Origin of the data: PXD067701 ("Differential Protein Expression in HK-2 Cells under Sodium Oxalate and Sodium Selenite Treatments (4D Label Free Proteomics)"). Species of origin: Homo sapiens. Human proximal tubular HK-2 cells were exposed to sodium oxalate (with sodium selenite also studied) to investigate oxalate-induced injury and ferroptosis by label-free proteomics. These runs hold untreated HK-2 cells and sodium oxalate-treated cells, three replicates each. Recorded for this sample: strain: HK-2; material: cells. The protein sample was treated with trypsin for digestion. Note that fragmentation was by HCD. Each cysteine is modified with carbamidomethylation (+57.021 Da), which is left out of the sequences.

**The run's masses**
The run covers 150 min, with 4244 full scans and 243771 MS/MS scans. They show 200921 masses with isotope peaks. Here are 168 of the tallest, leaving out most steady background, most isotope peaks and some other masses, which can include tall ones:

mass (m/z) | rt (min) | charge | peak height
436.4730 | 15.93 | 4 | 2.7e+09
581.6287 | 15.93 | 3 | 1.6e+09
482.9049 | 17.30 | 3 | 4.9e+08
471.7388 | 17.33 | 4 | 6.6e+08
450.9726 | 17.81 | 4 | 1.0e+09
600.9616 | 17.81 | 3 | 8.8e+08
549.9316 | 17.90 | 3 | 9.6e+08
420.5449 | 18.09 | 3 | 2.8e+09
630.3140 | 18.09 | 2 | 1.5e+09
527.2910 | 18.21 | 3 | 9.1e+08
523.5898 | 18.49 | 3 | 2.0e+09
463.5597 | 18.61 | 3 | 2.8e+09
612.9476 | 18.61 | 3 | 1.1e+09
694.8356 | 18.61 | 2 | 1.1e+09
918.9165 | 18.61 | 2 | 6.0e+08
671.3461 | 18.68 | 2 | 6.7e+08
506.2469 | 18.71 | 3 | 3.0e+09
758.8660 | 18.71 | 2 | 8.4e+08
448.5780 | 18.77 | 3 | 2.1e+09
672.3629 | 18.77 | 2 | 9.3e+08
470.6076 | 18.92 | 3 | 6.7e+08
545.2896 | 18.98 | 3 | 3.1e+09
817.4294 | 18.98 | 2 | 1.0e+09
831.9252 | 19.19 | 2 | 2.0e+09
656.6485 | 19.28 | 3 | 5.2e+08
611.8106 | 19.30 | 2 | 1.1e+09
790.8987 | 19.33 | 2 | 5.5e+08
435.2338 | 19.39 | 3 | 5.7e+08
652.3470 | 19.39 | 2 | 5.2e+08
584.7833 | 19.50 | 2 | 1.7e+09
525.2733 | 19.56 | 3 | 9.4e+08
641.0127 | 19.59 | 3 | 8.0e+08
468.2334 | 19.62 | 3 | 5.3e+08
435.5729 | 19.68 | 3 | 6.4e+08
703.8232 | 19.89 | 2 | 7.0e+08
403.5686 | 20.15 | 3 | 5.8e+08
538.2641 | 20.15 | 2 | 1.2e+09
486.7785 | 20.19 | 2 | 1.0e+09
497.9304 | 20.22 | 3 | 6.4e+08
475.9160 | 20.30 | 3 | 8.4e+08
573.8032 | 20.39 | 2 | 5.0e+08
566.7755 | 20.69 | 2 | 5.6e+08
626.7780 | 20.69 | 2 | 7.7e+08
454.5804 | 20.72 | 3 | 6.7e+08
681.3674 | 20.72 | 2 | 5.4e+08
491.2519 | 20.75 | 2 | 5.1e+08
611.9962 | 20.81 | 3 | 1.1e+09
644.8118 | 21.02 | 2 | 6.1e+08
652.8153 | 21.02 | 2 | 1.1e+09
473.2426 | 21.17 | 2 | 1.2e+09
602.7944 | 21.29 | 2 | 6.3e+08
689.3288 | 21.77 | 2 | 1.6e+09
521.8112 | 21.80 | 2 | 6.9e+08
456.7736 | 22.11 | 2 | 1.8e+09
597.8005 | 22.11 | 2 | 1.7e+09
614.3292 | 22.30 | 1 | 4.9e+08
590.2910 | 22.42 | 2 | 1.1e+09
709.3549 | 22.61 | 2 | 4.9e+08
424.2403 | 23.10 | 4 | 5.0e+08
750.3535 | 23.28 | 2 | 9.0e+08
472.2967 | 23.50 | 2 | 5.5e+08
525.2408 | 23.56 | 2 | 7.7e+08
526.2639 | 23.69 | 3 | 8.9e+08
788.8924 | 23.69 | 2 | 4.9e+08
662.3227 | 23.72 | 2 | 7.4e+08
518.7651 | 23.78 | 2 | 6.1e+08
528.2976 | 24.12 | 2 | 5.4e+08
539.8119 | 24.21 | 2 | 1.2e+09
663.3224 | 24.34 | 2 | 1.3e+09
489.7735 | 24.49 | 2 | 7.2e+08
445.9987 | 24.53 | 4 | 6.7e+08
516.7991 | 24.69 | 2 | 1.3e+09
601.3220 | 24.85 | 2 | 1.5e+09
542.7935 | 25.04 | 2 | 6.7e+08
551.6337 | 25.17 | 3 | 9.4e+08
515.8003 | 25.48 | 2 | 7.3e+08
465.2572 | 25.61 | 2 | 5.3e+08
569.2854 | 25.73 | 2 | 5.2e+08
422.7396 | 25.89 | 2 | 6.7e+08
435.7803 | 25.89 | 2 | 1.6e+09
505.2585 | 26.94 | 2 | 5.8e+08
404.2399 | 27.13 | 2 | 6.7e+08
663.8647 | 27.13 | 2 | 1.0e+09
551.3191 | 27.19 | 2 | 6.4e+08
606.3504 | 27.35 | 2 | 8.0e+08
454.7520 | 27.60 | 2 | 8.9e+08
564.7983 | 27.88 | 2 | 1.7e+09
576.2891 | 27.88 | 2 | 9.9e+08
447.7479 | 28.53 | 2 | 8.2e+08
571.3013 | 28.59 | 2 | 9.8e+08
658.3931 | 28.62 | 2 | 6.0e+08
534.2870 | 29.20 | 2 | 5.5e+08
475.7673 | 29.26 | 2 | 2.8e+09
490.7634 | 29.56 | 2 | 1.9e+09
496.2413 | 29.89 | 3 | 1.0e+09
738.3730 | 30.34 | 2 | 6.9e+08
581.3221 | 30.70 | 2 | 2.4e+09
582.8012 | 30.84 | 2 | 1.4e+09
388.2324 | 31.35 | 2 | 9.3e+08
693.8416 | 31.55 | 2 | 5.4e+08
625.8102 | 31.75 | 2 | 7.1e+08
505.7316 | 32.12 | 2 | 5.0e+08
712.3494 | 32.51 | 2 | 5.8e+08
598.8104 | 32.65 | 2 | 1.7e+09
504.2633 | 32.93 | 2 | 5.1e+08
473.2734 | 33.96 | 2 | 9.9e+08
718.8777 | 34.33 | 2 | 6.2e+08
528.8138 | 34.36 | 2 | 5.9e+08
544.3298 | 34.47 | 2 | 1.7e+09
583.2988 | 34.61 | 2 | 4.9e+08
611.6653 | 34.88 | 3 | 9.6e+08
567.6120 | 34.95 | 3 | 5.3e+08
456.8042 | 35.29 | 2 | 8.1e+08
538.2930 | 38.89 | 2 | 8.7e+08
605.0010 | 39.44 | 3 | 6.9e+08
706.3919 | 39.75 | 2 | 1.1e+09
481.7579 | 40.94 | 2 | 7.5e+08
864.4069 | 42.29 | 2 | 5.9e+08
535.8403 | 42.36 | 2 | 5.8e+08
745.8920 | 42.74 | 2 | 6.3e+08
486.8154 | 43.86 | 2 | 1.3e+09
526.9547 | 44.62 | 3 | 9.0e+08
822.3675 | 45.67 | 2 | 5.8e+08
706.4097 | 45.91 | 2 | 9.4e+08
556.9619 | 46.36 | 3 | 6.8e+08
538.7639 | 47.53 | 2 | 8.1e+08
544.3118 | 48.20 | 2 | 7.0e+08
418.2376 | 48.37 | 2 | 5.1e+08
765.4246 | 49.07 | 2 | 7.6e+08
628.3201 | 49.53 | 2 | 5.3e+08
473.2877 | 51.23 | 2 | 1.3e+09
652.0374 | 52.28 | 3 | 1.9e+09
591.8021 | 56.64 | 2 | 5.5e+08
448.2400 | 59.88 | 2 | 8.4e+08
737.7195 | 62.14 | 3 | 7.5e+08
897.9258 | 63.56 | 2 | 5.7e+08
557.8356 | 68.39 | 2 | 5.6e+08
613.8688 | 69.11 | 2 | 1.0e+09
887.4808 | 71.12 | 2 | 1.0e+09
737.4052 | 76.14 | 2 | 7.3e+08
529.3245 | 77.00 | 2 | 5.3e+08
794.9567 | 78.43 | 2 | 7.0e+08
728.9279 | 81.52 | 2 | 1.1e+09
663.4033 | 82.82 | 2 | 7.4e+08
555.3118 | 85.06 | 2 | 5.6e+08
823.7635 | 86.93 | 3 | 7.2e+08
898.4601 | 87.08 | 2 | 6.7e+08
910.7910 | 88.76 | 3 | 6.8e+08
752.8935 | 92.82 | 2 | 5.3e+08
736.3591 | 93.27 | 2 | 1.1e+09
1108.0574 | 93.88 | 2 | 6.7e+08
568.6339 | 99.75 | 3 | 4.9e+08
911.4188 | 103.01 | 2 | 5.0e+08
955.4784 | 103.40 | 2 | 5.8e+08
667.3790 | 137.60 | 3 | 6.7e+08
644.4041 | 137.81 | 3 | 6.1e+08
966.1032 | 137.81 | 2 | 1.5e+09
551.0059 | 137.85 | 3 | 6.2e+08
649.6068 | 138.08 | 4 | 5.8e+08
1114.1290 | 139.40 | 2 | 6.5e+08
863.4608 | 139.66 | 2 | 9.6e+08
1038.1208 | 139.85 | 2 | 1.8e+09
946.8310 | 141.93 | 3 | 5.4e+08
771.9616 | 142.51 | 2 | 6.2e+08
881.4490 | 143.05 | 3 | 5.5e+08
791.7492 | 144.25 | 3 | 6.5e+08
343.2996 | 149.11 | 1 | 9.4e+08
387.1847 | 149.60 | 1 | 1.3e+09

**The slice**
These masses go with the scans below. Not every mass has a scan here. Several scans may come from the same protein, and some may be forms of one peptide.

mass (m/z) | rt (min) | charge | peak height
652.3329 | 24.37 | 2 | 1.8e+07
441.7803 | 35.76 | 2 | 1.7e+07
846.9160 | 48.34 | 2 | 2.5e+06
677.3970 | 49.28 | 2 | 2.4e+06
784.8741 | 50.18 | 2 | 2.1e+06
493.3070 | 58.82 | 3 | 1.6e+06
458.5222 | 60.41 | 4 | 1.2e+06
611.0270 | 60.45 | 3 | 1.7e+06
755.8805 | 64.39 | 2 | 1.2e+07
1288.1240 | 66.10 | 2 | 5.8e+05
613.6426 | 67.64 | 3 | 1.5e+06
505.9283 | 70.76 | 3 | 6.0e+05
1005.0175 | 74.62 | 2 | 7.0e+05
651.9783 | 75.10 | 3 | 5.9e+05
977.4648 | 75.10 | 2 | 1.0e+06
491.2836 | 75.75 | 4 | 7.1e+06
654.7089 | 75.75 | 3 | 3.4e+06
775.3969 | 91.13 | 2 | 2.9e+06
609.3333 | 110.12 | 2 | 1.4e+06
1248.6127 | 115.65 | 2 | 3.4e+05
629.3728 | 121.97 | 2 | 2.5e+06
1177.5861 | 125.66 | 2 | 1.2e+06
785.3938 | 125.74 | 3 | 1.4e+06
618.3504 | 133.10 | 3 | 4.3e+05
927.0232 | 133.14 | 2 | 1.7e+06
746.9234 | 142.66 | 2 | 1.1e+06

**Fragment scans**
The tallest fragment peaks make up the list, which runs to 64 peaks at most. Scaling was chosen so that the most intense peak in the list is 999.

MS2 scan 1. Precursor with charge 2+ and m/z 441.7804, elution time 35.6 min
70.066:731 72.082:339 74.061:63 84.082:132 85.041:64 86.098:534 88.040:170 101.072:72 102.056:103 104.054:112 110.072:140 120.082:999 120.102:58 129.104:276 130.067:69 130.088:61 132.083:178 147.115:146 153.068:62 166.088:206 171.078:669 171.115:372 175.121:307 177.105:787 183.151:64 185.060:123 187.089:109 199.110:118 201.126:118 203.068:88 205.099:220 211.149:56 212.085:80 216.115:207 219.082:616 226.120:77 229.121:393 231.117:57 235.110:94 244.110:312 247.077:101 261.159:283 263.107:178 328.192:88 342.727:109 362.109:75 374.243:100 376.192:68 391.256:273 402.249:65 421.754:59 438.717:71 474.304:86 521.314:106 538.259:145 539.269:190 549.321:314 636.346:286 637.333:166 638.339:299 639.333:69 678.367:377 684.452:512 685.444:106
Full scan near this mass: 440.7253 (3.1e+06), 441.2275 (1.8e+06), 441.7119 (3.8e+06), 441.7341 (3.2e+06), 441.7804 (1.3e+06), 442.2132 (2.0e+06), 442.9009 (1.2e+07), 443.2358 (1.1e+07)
Shortlist: {"TPPLLSVR": "35%"}
Protein: AP-2 complex subunit alpha-1 (AP2A1, O95782), if the peptide is right
Fragment ions: 70.066 = immonium P, 86.098 = immonium L/I, 684.452 = y6, 171.115 = a2, 72.082 = immonium V, 175.121 = y1, 391.256 = y7++, 199.110 = b2, 342.727 = y6++, 474.304 = y4, 74.061 = a1

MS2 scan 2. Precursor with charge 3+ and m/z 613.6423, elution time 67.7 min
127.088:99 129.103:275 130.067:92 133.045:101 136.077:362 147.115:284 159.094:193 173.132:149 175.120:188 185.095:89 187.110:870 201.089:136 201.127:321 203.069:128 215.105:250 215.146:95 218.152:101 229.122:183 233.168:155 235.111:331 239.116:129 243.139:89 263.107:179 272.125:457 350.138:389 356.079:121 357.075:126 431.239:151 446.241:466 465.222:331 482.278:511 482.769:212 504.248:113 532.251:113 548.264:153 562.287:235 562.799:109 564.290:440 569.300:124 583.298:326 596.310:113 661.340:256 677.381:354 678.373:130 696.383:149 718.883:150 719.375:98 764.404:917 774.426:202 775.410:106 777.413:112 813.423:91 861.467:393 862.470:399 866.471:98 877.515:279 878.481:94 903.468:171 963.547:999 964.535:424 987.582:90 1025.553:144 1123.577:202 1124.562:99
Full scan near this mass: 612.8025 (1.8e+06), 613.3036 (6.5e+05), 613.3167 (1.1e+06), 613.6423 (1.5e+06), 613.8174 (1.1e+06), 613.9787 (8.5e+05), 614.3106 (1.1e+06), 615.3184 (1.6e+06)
Shortlist: {"DVGMAELCPGLLHPSSR": "99%"}
Protein: Ribonuclease inhibitor (RNH1, P13489)
Fragment ions: 963.547 = y9, 187.110 = a2, 482.278 = y9++, 446.241 = y4, 272.125 = b3, 583.298 = y5, 215.105 = b2, 562.287 = y10++, 1123.577 = y10, 175.120 = y1, 718.883 = y13++, 696.383 = y6, 678.373 = y6-H2O, 133.045 = immonium C(cam)

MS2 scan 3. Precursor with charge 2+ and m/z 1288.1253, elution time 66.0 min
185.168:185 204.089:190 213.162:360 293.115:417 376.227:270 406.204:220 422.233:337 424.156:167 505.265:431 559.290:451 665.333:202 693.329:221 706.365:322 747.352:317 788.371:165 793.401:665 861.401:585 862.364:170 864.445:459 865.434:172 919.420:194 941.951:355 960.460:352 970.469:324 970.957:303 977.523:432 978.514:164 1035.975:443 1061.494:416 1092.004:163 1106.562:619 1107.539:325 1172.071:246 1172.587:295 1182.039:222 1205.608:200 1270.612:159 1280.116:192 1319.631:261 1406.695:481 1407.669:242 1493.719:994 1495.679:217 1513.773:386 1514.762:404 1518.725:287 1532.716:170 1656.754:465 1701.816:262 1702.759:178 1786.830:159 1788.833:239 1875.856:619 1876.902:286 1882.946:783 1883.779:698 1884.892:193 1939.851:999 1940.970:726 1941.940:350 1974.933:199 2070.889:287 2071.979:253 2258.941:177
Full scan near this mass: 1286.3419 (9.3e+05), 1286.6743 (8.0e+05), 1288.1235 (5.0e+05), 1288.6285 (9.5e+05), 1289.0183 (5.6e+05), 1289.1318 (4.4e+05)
Shortlist: {"VLYEMGPEYSSNVELASFHSTSK": "99%"}
Protein: Alanine aminotransferase 2 (GPT2, Q8TD30)
Fragment ions: 1493.719 = y14, 793.401 = y7, 1106.562 = y10, 1406.695 = y13, 1656.754 = y15, 559.290 = y5, 1035.975 = y19++, 977.523 = y9, 505.265 = b4, 213.162 = b2, 941.951 = y17++, 960.460 = y9-NH3, 422.233 = y4, 970.469 = y18++, 706.365 = y6, 747.352 = y14++, 376.227 = b3, 1182.039 = y21++, 693.329 = b6, 665.333 = a6, 1205.608 = y11, 919.420 = b8, 185.168 = a2, 424.156 = int. YEM, 1092.004 = y20-NH3++

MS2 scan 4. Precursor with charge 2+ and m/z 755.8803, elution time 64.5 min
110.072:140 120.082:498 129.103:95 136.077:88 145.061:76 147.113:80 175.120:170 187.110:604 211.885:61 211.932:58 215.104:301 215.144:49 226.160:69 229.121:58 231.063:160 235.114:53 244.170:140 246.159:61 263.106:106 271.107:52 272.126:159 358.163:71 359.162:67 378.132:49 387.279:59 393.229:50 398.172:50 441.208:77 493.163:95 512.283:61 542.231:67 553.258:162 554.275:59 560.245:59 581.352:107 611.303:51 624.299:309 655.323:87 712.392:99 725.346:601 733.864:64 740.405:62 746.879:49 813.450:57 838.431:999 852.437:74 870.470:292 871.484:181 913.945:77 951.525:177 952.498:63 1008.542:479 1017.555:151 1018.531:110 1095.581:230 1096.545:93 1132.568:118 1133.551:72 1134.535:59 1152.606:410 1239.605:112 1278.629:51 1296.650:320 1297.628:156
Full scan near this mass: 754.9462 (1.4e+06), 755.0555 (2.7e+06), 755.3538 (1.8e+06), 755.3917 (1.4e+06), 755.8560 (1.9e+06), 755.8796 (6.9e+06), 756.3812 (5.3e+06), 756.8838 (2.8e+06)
Shortlist: {"DVGSGSGILTACFAR": "99%"}
Protein: Protein-L-isoaspartate(D-aspartate) O-methyltransferase (PCMT1, P22061)
Fragment ions: 838.431 = y7, 187.110 = a2, 725.346 = y6, 120.082 = immonium F, 1008.542 = y9, 1152.606 = y11, 1296.650 = y13, 624.299 = y5, 215.104 = b2, 1095.581 = y10, 951.525 = y8, 175.120 = y1, 553.258 = y4, 272.126 = b3, 1239.605 = y12, 655.323 = b8-H2O, 145.061 = int. GS, 359.162 = b4, 542.231 = b7-H2O, 246.159 = y2, 560.245 = b7, 1278.629 = y13-H2O, 611.303 = y12-H2O++, 393.229 = y3, 398.172 = b5-H2O, 746.879 = p-H2O++

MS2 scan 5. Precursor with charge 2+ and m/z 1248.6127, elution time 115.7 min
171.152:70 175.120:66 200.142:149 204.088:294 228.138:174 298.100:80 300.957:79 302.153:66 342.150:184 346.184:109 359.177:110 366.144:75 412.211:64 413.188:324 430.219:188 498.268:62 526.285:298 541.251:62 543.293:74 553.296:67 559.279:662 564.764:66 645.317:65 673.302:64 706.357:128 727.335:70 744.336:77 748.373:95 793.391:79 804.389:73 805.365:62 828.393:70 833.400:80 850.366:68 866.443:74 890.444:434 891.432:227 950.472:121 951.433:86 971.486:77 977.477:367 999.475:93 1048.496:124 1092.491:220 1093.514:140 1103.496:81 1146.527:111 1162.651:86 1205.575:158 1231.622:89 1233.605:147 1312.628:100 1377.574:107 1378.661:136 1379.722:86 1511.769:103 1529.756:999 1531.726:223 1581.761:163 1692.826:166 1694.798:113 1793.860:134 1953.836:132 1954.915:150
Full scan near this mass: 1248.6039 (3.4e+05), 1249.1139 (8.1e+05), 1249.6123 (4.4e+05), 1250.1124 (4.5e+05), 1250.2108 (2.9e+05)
Shortlist: {"QVMALCTYPNLLDSPSFPEDAK": "90%"}
Protein: Alanine aminotransferase 2 (GPT2, Q8TD30)
Fragment ions: 1529.756 = y14, 559.279 = y5, 890.444 = y8, 977.477 = y9, 413.188 = b4-NH3, 1092.491 = y10, 430.219 = b4, 342.150 = b3-NH3, 228.138 = b2, 1692.826 = y15, 1205.575 = y11, 200.142 = a2, 1793.860 = y16, 706.357 = y6, 359.177 = b3, 1511.769 = y14-H2O, 793.391 = y7, 543.293 = b5, 804.389 = b7, 302.153 = int. VMA, 412.211 = b4-H2O, 541.251 = y5-H2O

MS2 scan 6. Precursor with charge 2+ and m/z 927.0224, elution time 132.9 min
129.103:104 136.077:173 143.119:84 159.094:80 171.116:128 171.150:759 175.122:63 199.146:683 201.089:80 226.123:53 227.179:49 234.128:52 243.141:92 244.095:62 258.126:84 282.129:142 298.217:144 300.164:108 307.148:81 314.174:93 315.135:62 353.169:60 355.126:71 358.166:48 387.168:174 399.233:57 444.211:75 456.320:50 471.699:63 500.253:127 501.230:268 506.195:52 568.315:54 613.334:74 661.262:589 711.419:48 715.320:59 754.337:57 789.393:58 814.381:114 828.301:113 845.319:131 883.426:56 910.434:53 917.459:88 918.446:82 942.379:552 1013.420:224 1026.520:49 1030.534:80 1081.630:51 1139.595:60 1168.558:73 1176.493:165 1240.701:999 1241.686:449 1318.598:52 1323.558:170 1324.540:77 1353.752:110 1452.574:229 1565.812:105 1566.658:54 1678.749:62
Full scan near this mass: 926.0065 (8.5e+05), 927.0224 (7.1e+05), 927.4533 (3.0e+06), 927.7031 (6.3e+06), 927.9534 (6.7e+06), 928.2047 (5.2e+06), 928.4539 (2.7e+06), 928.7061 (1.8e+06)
Shortlist: {"WAELLPLLQQCQVVR": "99%"}
Protein: Ribonuclease inhibitor (RNH1, P13489)
Fragment ions: 1240.701 = y10, 387.168 = b3, 500.253 = b4, 1353.752 = y11, 314.174 = int. AEL, 917.459 = y7, 258.126 = b2, 1030.534 = y8, 159.094 = immonium W, 613.334 = b5, 175.122 = y1, 789.393 = y6

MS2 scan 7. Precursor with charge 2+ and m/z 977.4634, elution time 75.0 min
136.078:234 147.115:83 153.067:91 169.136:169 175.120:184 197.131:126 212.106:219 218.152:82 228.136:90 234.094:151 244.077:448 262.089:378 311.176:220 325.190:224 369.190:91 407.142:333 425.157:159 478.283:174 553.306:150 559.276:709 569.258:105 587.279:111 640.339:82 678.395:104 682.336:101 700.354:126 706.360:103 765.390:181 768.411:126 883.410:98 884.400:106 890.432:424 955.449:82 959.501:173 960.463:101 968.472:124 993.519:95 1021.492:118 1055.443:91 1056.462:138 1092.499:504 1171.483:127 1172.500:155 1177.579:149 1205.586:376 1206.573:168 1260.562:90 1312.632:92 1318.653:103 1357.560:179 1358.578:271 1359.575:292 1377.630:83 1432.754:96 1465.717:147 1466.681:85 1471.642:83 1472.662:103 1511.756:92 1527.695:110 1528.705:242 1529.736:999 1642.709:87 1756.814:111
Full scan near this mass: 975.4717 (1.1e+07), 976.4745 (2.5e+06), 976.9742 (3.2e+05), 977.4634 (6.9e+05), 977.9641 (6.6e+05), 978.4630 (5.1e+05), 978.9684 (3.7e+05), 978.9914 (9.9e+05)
Relative to scan 5, this peptide measures about 542.30 Da lighter. Recurring here: scan 5's y5, y6, y8, y10, y11 and y14. Moved by the same mass: scan 5's b7 to 262.089 (b2 here).
Shortlist: {"CTYPNLLDSPSFPEDAK": "99%"}
Protein: Alanine aminotransferase 2 (GPT2, Q8TD30)
Fragment ions: 1529.736 = y14, 559.276 = y5, 1092.499 = y10, 244.077 = b2-H2O, 890.432 = y8, 262.089 = b2, 1205.586 = y11, 407.142 = b3-H2O, 136.078 = immonium Y, 325.190 = int. PNL, 212.106 = int. PN, 765.390 = y14++, 425.157 = b3, 234.094 = a2, 553.306 = int. PNLLD, 968.472 = p-H2O++, 1318.653 = y12, 706.360 = y6, 1511.756 = y14-H2O, 228.136 = int. NL, 147.115 = y1, 1377.630 = b12-H2O, 218.152 = y2, 640.339 = int. PNLLDS

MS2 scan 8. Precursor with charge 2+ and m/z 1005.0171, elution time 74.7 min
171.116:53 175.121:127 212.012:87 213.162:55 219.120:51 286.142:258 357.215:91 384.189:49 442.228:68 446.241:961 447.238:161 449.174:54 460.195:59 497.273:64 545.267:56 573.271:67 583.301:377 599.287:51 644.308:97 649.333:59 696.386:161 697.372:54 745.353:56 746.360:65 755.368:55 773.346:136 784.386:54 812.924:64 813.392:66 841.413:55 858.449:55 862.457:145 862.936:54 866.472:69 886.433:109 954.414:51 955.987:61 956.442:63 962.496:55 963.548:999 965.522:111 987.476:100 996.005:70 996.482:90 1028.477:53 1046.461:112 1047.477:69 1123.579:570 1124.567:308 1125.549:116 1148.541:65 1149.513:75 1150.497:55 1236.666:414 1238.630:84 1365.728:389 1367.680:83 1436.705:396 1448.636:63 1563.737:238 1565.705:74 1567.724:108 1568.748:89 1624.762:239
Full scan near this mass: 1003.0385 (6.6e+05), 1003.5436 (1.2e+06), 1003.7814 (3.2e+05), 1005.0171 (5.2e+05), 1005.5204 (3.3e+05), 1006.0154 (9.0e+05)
Relative to scan 2, this peptide measures about 170.11 Da heavier. Shared peaks include that scan's y1, y4, y5, y6, y9 and y10.
Shortlist: {"LGDVGMAELCPGLLHPSSR": "99%"}
Protein: Ribonuclease inhibitor (RNH1, P13489)
Fragment ions: 963.548 = y9, 446.241 = y4, 1123.579 = y10, 1236.666 = y11, 1436.705 = y13, 583.301 = y5, 286.142 = b3, 1624.762 = y15, 1563.737 = b15, 696.386 = y6, 773.346 = b8, 175.121 = y1, 1046.461 = b10, 886.433 = b9, 644.308 = b7, 996.482 = p-NH3++, 996.005 = p-H2O++, 866.472 = y8, 442.228 = b5, 573.271 = b6, 745.353 = a8, 784.386 = y14++, 171.116 = b2

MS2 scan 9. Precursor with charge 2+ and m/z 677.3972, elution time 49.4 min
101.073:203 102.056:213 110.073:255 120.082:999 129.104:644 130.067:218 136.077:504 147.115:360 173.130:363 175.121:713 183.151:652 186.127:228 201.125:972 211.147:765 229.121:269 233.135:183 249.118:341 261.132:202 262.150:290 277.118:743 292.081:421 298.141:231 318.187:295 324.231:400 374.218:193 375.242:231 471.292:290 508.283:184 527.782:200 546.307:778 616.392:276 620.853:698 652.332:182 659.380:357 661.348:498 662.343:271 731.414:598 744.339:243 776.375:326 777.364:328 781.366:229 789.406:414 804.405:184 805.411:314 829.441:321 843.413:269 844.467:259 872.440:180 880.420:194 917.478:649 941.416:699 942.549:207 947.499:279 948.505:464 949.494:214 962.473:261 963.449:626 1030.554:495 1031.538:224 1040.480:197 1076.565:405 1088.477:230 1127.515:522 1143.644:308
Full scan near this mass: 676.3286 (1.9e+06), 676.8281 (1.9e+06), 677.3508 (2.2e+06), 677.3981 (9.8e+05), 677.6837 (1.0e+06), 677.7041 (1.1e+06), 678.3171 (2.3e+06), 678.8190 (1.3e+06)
Compared with scan 6, this peptide measures about 499.25 Da lighter. Shared peaks include scan 6's y1, y6, y7 and y8.
Shortlist: {"LPLLQQCQVVR": "99%"}
Protein: Ribonuclease inhibitor (RNH1, P13489)
Fragment ions: 211.147 = b2, 175.121 = y1, 620.853 = y10++, 183.151 = a2, 917.478 = y7, 661.348 = y5, 1030.554 = y8, 789.406 = y6, 324.231 = b3, 1143.644 = y9, 101.073 = immonium Q

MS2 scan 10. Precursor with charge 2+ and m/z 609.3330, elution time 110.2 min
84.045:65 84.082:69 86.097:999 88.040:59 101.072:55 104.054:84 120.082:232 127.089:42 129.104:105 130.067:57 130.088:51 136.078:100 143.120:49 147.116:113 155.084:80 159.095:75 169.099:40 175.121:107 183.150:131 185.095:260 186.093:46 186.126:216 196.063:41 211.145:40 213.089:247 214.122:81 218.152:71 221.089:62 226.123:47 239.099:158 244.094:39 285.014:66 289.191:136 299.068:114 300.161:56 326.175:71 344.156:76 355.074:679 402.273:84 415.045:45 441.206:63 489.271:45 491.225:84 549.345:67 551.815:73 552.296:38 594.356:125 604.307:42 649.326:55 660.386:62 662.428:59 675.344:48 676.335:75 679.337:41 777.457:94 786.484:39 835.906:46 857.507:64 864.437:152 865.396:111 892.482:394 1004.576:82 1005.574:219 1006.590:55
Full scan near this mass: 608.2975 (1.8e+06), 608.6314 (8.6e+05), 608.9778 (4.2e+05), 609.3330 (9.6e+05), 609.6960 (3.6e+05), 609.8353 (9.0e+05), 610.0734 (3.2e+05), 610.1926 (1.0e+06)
Shortlist: {"DPIDDLFLAAK": "99%"}
Protein: D-glutamate cyclase, mitochondrial (DGLUCY, Q7Z3D6)
Fragment ions: 86.097 = immonium L/I, 892.482 = y8, 185.095 = a2, 213.089 = b2, 120.082 = immonium F, 1005.574 = y9, 289.191 = y3, 183.150 = int. PI-CO, 147.116 = y1, 129.104 = y1-H2O, 777.457 = y7, 402.273 = y4, 551.815 = y10++, 326.175 = b3, 218.152 = y2, 84.082 = immonium K-NH3, 549.345 = y5, 441.206 = b4, 88.040 = a1, 662.428 = y6, 130.088 = y1-NH3, 211.145 = int. PI

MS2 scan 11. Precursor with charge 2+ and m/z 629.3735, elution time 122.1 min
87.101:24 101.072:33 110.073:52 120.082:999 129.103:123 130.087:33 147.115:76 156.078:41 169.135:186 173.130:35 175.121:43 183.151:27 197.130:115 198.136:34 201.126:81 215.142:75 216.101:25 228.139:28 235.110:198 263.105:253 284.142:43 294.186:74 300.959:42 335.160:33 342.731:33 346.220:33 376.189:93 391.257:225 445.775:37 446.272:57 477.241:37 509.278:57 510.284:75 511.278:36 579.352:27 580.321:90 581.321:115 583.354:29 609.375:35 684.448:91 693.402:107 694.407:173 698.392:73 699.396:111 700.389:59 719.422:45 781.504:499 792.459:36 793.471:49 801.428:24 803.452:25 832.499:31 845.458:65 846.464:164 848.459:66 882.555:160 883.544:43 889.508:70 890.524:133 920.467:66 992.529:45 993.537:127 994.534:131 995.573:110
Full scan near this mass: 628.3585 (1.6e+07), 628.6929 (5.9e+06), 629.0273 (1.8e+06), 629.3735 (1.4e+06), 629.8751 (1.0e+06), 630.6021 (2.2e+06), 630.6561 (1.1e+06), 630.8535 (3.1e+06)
Shortlist: {"DFLTPPLLSVR": "99%"}
Protein: AP-2 complex subunit alpha-1 (AP2A1, O95782)
Fragment ions: 120.082 = immonium F, 781.504 = y7, 263.105 = b2, 391.257 = y7++, 235.110 = a2, 882.555 = y8, 197.130 = int. LT-H2O, 376.189 = b3, 684.448 = y6, 201.126 = int. LS, 215.142 = int. LT, 175.121 = y1, 477.241 = b4, 173.130 = int. LS-CO, 342.731 = y6++

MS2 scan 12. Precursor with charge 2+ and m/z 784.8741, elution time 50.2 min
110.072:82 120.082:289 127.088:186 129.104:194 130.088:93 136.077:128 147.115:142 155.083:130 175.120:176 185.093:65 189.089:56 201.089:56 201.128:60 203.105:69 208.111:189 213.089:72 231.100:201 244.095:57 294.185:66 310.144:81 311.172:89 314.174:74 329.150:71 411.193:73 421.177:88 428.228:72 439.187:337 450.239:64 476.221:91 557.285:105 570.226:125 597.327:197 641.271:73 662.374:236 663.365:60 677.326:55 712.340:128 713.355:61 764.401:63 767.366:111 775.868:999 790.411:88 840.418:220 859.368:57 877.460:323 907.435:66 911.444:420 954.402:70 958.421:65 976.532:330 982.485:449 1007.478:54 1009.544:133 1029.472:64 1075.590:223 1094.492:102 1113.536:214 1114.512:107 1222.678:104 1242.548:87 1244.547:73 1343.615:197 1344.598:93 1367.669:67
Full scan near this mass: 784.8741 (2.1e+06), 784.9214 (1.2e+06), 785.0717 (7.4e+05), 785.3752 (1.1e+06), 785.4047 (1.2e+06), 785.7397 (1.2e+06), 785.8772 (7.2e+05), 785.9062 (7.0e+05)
Shortlist: {"QPTEMAAQDFFQR": "99%"}
Protein: AP-2 complex subunit alpha-1 (AP2A1, O95782)
Fragment ions: 775.868 = p-H2O++, 982.485 = y8, 911.444 = y7, 439.187 = b4-NH3, 120.082 = immonium F, 840.418 = y6, 1113.536 = y9, 231.100 = int. TE, 597.327 = y4, 1343.615 = y11, 208.111 = b2-H2O, 175.120 = y1, 712.340 = y5, 570.226 = b5-NH3, 1242.548 = y10, 310.144 = b3-NH3, 641.271 = b6-NH3, 213.089 = int. TE-H2O, 954.402 = b9-H2O, 203.105 = int. TE-CO, 450.239 = y3, 244.095 = int. QD

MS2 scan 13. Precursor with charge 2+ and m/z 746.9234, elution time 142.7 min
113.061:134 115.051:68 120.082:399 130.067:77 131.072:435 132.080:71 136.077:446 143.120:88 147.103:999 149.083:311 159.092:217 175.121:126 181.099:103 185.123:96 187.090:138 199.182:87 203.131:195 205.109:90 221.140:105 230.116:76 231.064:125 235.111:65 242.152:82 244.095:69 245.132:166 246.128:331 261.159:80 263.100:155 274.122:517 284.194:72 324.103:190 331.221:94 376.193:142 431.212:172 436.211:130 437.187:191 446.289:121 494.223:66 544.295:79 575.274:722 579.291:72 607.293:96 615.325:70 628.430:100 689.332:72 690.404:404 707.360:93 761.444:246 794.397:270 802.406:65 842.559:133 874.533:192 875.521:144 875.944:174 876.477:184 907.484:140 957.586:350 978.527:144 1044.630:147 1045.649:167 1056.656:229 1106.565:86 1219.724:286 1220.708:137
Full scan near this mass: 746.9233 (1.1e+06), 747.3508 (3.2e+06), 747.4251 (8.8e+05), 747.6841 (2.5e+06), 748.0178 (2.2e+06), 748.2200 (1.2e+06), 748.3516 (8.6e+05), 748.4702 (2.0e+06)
Shortlist: {"SWYVDTILNLIR": "85%"}
Protein: AP-2 complex subunit alpha-1 (AP2A1, O95782)
Fragment ions: 274.122 = b2, 136.077 = immonium Y, 957.586 = y8, 246.128 = a2, 1219.724 = y10, 1056.656 = y9, 159.092 = immonium W, 437.187 = b3, 842.559 = y7, 175.121 = y1, 628.430 = y5

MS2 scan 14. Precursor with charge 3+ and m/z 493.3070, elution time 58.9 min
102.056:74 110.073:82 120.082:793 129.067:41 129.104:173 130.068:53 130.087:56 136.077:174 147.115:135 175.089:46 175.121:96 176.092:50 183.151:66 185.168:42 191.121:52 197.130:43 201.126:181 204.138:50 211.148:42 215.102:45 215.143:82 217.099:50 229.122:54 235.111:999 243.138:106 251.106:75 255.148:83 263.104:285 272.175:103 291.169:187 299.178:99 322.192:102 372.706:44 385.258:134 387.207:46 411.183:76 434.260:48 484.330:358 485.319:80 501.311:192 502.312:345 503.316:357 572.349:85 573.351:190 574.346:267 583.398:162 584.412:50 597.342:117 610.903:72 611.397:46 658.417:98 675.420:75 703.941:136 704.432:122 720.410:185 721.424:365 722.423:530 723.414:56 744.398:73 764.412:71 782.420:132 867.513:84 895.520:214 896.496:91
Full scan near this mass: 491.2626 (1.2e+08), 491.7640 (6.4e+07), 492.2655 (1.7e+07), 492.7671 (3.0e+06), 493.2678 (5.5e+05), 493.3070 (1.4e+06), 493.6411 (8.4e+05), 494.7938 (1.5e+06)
Shortlist: {"AGELRPASLVVLPR": "99%"}
Protein: D-glutamate cyclase, mitochondrial (DGLUCY, Q7Z3D6)
Fragment ions: 484.330 = y4, 895.520 = b9, 583.398 = y5, 703.941 = y13++, 385.258 = y3, 782.420 = b8, 272.175 = y2, 175.121 = y1, 867.513 = a9, 255.148 = y2-NH3, 675.420 = y12++, 102.056 = immonium E, 610.903 = y11++, 764.412 = b8-H2O, 129.067 = b2

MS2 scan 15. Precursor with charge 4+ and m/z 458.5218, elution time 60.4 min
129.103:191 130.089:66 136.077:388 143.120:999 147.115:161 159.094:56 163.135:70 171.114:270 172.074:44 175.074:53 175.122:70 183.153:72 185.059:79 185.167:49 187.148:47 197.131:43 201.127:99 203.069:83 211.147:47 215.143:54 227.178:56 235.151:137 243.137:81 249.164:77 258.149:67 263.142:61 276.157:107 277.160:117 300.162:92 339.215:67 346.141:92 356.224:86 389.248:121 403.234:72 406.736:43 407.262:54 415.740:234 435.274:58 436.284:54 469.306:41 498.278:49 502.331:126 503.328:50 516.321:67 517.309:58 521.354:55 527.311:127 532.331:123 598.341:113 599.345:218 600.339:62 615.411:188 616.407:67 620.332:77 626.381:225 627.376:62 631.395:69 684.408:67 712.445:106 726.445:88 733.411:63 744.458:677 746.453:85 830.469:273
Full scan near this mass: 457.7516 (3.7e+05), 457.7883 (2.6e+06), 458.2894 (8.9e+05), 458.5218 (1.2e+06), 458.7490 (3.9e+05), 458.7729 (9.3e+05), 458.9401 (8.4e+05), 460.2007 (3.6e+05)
Shortlist: {"KPLMGVIYVPLTDKEK": "99%"}
Protein: Protein-L-isoaspartate(D-aspartate) O-methyltransferase (PCMT1, P22061)
Fragment ions: 136.077 = immonium Y, 830.469 = y7, 415.740 = y7++, 626.381 = b6, 129.103 = y1-H2O, 147.115 = y1, 527.311 = b5, 276.157 = y2, 620.332 = y5, 258.149 = y2-H2O, 130.089 = y1-NH3, 733.411 = y6, 498.278 = y13+++, 406.736 = y7-H2O++

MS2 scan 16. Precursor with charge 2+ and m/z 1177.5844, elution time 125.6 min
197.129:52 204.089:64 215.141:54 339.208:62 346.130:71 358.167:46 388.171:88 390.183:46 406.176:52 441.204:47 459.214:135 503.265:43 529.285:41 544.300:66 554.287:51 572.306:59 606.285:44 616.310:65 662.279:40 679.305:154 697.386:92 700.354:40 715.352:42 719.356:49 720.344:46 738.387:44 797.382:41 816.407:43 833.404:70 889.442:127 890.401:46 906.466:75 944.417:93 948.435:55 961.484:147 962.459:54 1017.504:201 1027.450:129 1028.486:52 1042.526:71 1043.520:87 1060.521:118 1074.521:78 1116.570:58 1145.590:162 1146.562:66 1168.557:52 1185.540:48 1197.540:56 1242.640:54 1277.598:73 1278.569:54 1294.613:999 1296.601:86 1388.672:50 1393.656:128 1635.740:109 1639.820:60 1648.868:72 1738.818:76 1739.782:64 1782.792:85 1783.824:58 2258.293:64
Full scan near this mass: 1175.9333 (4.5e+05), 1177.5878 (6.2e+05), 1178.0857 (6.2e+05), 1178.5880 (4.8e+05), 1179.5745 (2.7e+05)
Shortlist: {"LTEDLFNQVPGIHCNPLQGAM": "99%"}
Protein: Alanine aminotransferase 2 (GPT2, Q8TD30)
Fragment ions: 1294.613 = y12, 459.214 = b4, 1027.450 = y9, 1393.656 = y13, 1060.521 = b9, 944.417 = b8-NH3, 1043.520 = b9-NH3, 1738.818 = b15, 1277.598 = y12-NH3, 1042.526 = b9-H2O, 833.404 = b7, 616.310 = y6, 1197.540 = y11, 215.141 = b2, 406.176 = y4, 1168.557 = p-H2O++, 197.129 = b2-H2O, 554.287 = b5-H2O, 719.356 = b6, 441.204 = b4-H2O, 890.401 = y8, 503.265 = int. LFNQ

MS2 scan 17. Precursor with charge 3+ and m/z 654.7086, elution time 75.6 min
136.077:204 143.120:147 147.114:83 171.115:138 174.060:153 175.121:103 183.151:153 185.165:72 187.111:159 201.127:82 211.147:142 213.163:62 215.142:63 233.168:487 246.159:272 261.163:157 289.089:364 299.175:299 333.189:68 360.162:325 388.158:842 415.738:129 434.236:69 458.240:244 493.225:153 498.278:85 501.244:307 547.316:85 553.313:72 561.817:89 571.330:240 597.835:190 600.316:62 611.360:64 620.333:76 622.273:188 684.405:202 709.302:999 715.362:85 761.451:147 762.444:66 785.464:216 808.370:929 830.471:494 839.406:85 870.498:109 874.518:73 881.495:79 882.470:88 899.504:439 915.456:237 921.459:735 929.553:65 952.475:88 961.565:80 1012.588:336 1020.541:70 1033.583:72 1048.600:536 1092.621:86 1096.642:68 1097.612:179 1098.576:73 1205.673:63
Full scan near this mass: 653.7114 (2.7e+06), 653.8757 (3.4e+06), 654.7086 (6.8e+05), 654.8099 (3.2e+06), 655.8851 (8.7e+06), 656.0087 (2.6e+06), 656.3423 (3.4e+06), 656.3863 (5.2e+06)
Against scan 15, the neutral mass is about 131.05 Da heavier. Recurring here: scan 15's y1, y5, y7 and y7++.
Shortlist: {"MKPLMGVIYVPLTDKEK": "90%"}
Protein: Protein-L-isoaspartate(D-aspartate) O-methyltransferase (PCMT1, P22061)
Fragment ions: 830.471 = y7, 899.504 = b16-H2O++, 136.077 = immonium Y, 415.738 = y7++, 870.498 = b8, 147.114 = y1, 620.333 = y5, 1033.583 = b9, 929.553 = y8, 1205.673 = y10

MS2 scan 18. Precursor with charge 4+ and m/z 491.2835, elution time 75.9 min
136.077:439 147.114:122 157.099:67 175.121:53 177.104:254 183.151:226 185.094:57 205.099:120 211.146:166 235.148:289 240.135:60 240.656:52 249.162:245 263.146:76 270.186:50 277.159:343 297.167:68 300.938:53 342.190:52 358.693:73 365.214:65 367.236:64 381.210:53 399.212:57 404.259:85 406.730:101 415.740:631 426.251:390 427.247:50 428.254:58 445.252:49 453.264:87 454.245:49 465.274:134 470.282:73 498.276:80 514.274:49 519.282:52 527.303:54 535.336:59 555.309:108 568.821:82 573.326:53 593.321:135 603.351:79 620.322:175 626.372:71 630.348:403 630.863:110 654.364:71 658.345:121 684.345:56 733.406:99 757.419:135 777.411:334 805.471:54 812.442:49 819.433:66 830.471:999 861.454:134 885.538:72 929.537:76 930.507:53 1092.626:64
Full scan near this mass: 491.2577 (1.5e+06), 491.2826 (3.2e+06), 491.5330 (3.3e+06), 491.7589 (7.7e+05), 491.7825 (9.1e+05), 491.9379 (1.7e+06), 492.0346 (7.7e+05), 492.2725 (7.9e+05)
Same neutral mass as scan 17, in a different charge state and at about the same time. Recurring here: scan 17's y1, y5, y7, y7++ and y8.
Shortlist: {"MKPLMGVIYVPLTDKEK": "99%"}
Protein: Protein-L-isoaspartate(D-aspartate) O-methyltransferase (PCMT1, P22061)
Fragment ions: 830.471 = y7, 415.740 = y7++, 136.077 = immonium Y, 630.348 = a6, 620.322 = y5, 757.419 = b7, 465.274 = y8++, 147.114 = y1, 658.345 = b6, 406.730 = y7-H2O++, 733.406 = y6, 453.264 = b4-NH3, 404.259 = y3, 498.276 = y13+++, 603.351 = y10++, 929.537 = y8, 358.693 = y6-NH3++, 470.282 = b4, 399.212 = int. PLMG, 519.282 = y4, 342.190 = int. PLM, 427.247 = b8-NH3++, 270.186 = int. GVI, 812.442 = y7-H2O

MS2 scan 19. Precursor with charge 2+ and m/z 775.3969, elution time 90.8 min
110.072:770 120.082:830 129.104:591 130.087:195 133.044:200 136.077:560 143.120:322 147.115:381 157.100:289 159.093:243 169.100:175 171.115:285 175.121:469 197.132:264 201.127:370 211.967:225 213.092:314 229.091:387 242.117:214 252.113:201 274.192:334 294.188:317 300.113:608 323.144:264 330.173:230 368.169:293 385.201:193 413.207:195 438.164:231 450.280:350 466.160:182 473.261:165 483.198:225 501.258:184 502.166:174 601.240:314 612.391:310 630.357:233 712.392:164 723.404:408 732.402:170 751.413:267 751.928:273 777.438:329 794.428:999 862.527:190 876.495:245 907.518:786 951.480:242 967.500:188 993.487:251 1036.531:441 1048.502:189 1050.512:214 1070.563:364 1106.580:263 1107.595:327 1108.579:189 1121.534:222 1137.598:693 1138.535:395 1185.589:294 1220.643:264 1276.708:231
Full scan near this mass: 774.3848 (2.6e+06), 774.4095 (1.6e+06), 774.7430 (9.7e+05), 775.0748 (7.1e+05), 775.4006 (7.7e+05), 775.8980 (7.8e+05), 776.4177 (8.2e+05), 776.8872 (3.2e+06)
Shortlist: {"SPDITCVFLNVER": "90%"}
Protein: Putative GTP-binding protein 6 (GTPBP6, O43824)
Fragment ions: 120.082 = immonium F, 1137.598 = y9, 175.121 = y1, 1036.531 = y8, 777.438 = y6, 157.100 = a2, 876.495 = y7, 630.357 = y5, 133.044 = immonium C(cam), 413.207 = b4

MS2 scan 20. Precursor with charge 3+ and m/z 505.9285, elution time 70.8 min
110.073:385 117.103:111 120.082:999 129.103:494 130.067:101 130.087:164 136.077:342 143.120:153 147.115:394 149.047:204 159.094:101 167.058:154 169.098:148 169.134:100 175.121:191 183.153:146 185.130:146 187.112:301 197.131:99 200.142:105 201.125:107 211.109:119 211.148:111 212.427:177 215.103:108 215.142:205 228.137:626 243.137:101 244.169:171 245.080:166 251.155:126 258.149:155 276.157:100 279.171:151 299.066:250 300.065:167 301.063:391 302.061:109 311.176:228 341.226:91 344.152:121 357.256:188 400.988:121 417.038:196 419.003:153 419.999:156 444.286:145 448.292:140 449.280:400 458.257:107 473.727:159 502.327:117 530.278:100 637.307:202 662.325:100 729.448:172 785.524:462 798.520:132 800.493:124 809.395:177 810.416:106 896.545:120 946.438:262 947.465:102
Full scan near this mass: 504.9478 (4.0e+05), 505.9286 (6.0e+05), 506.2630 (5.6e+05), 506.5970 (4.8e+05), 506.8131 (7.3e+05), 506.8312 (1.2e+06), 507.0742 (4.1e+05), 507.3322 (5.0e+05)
Shortlist: {"IEDVIHFAWEEK": "99%"}
Protein: Alanine aminotransferase 2 (GPT2, Q8TD30)
Fragment ions: 120.082 = immonium F, 129.103 = y1-H2O, 147.115 = y1, 110.073 = immonium H, 946.438 = y7, 215.142 = a2, 637.307 = y10++, 809.395 = y6, 130.087 = y1-NH3, 473.727 = y7++, 258.149 = y2-H2O, 130.067 = y2-NH3++, 243.137 = b2, 159.094 = immonium W, 662.325 = y5, 276.157 = y2, 530.278 = y8++

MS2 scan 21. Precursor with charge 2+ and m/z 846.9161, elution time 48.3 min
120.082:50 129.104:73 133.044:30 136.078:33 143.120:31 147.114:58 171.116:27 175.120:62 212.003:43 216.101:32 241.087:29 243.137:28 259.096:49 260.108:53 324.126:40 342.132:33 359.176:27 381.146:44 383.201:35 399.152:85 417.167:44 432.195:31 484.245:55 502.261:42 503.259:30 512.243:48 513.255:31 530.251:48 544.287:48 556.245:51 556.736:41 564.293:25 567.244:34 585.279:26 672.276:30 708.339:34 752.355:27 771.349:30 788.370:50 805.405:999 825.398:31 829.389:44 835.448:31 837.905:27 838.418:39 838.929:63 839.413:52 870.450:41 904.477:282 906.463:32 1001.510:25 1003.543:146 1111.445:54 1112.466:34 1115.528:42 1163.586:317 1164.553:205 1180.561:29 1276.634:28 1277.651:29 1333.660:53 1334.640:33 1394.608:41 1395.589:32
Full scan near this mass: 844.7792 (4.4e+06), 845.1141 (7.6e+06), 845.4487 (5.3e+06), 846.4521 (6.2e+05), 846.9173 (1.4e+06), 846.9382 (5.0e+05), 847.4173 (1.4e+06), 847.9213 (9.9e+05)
Shortlist: {"EETGICVVPGSGFGQR": "99%"}
Protein: Alanine aminotransferase 2 (GPT2, Q8TD30) (or a close relative)
Fragment ions: 805.405 = y8, 1163.586 = y11, 904.477 = y9, 1003.543 = y10, 399.152 = b4-H2O, 175.120 = y1, 1333.660 = y13, 260.108 = int. CV, 788.370 = y8-NH3, 120.082 = immonium F, 259.096 = b2, 530.251 = b5, 512.243 = b5-H2O, 417.167 = b4, 502.261 = y10++, 708.339 = y7, 342.132 = b3-H2O, 432.195 = int. TGIC, 143.120 = int. GI-CO, 672.276 = b6-H2O, 771.349 = b7-H2O, 133.044 = immonium C(cam), 241.087 = b2-H2O, 1276.634 = y12, 837.905 = p-H2O++, 359.176 = int. CVV, 171.116 = int. GI, 564.293 = y5

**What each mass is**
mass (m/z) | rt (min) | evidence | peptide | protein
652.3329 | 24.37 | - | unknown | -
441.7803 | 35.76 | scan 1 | TPPLLSVR (only a guess) | AP2A1, if the peptide is right
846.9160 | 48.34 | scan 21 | EETGICVVPGSGFGQR | GPT2 (or a close relative)
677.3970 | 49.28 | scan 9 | LPLLQQCQVVR | RNH1
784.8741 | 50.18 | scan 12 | QPTEMAAQDFFQR | AP2A1
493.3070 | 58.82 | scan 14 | AGELRPASLVVLPR | DGLUCY
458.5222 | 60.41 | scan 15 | KPLMGVIYVPLTDKEK | PCMT1
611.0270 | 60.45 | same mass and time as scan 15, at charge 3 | KPLMGVIYVPLTDKEK | PCMT1
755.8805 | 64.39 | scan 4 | DVGSGSGILTACFAR | PCMT1
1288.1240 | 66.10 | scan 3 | VLYEMGPEYSSNVELASFHSTSK | GPT2
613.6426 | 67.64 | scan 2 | DVGMAELCPGLLHPSSR | RNH1
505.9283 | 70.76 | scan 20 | IEDVIHFAWEEK | GPT2
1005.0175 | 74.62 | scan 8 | LGDVGMAELCPGLLHPSSR | RNH1
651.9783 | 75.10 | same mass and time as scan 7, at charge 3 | CTYPNLLDSPSFPEDAK | GPT2
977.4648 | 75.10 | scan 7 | CTYPNLLDSPSFPEDAK | GPT2
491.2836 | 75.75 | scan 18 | MKPLMGVIYVPLTDKEK | PCMT1
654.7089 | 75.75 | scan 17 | MKPLMGVIYVPLTDKEK | PCMT1
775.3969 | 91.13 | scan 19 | SPDITCVFLNVER | GTPBP6
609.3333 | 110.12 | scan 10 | DPIDDLFLAAK | DGLUCY
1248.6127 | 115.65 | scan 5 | QVMALCTYPNLLDSPSFPEDAK | GPT2
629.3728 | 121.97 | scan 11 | DFLTPPLLSVR | AP2A1
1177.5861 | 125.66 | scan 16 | LTEDLFNQVPGIHCNPLQGAM | GPT2
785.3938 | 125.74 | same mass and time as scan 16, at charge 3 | LTEDLFNQVPGIHCNPLQGAM | GPT2
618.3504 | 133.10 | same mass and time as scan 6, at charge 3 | WAELLPLLQQCQVVR | RNH1
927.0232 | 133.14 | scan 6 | WAELLPLLQQCQVVR | RNH1
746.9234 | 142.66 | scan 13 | SWYVDTILNLIR | AP2A1

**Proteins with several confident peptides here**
- Scans 2, 6, 8 and 9: 4 peptides of Ribonuclease inhibitor (RNH1, P13489). These scans cover residues 20-34 and 239-257 of its 461 residues.
- Scans 3, 5, 7, 16, 20 and 21: 6 peptides of Alanine aminotransferase 2 (GPT2, Q8TD30). These scans cover residues 111-132, 282-293, 319-341, 419-439 and 472-487 of its 523 residues. 1 of the peptides could also come from a close relative.
- Scans 4, 15, 17 and 18: 3 peptides of Protein-L-isoaspartate(D-aspartate) O-methyltransferase (PCMT1, P22061). These scans cover residues 84-98 and 205-221 of its 227 residues.
- Scans 10 and 14: 2 peptides of D-glutamate cyclase, mitochondrial (DGLUCY, Q7Z3D6). These scans cover residues 33-46 and 458-468 of its 616 residues.
- Scans 11, 12 and 13: 3 peptides of AP-2 complex subunit alpha-1 (AP2A1, O95782). These scans cover residues 440-451, 833-843 and 866-878 of its 977 residues. Scan 1 may belong here too.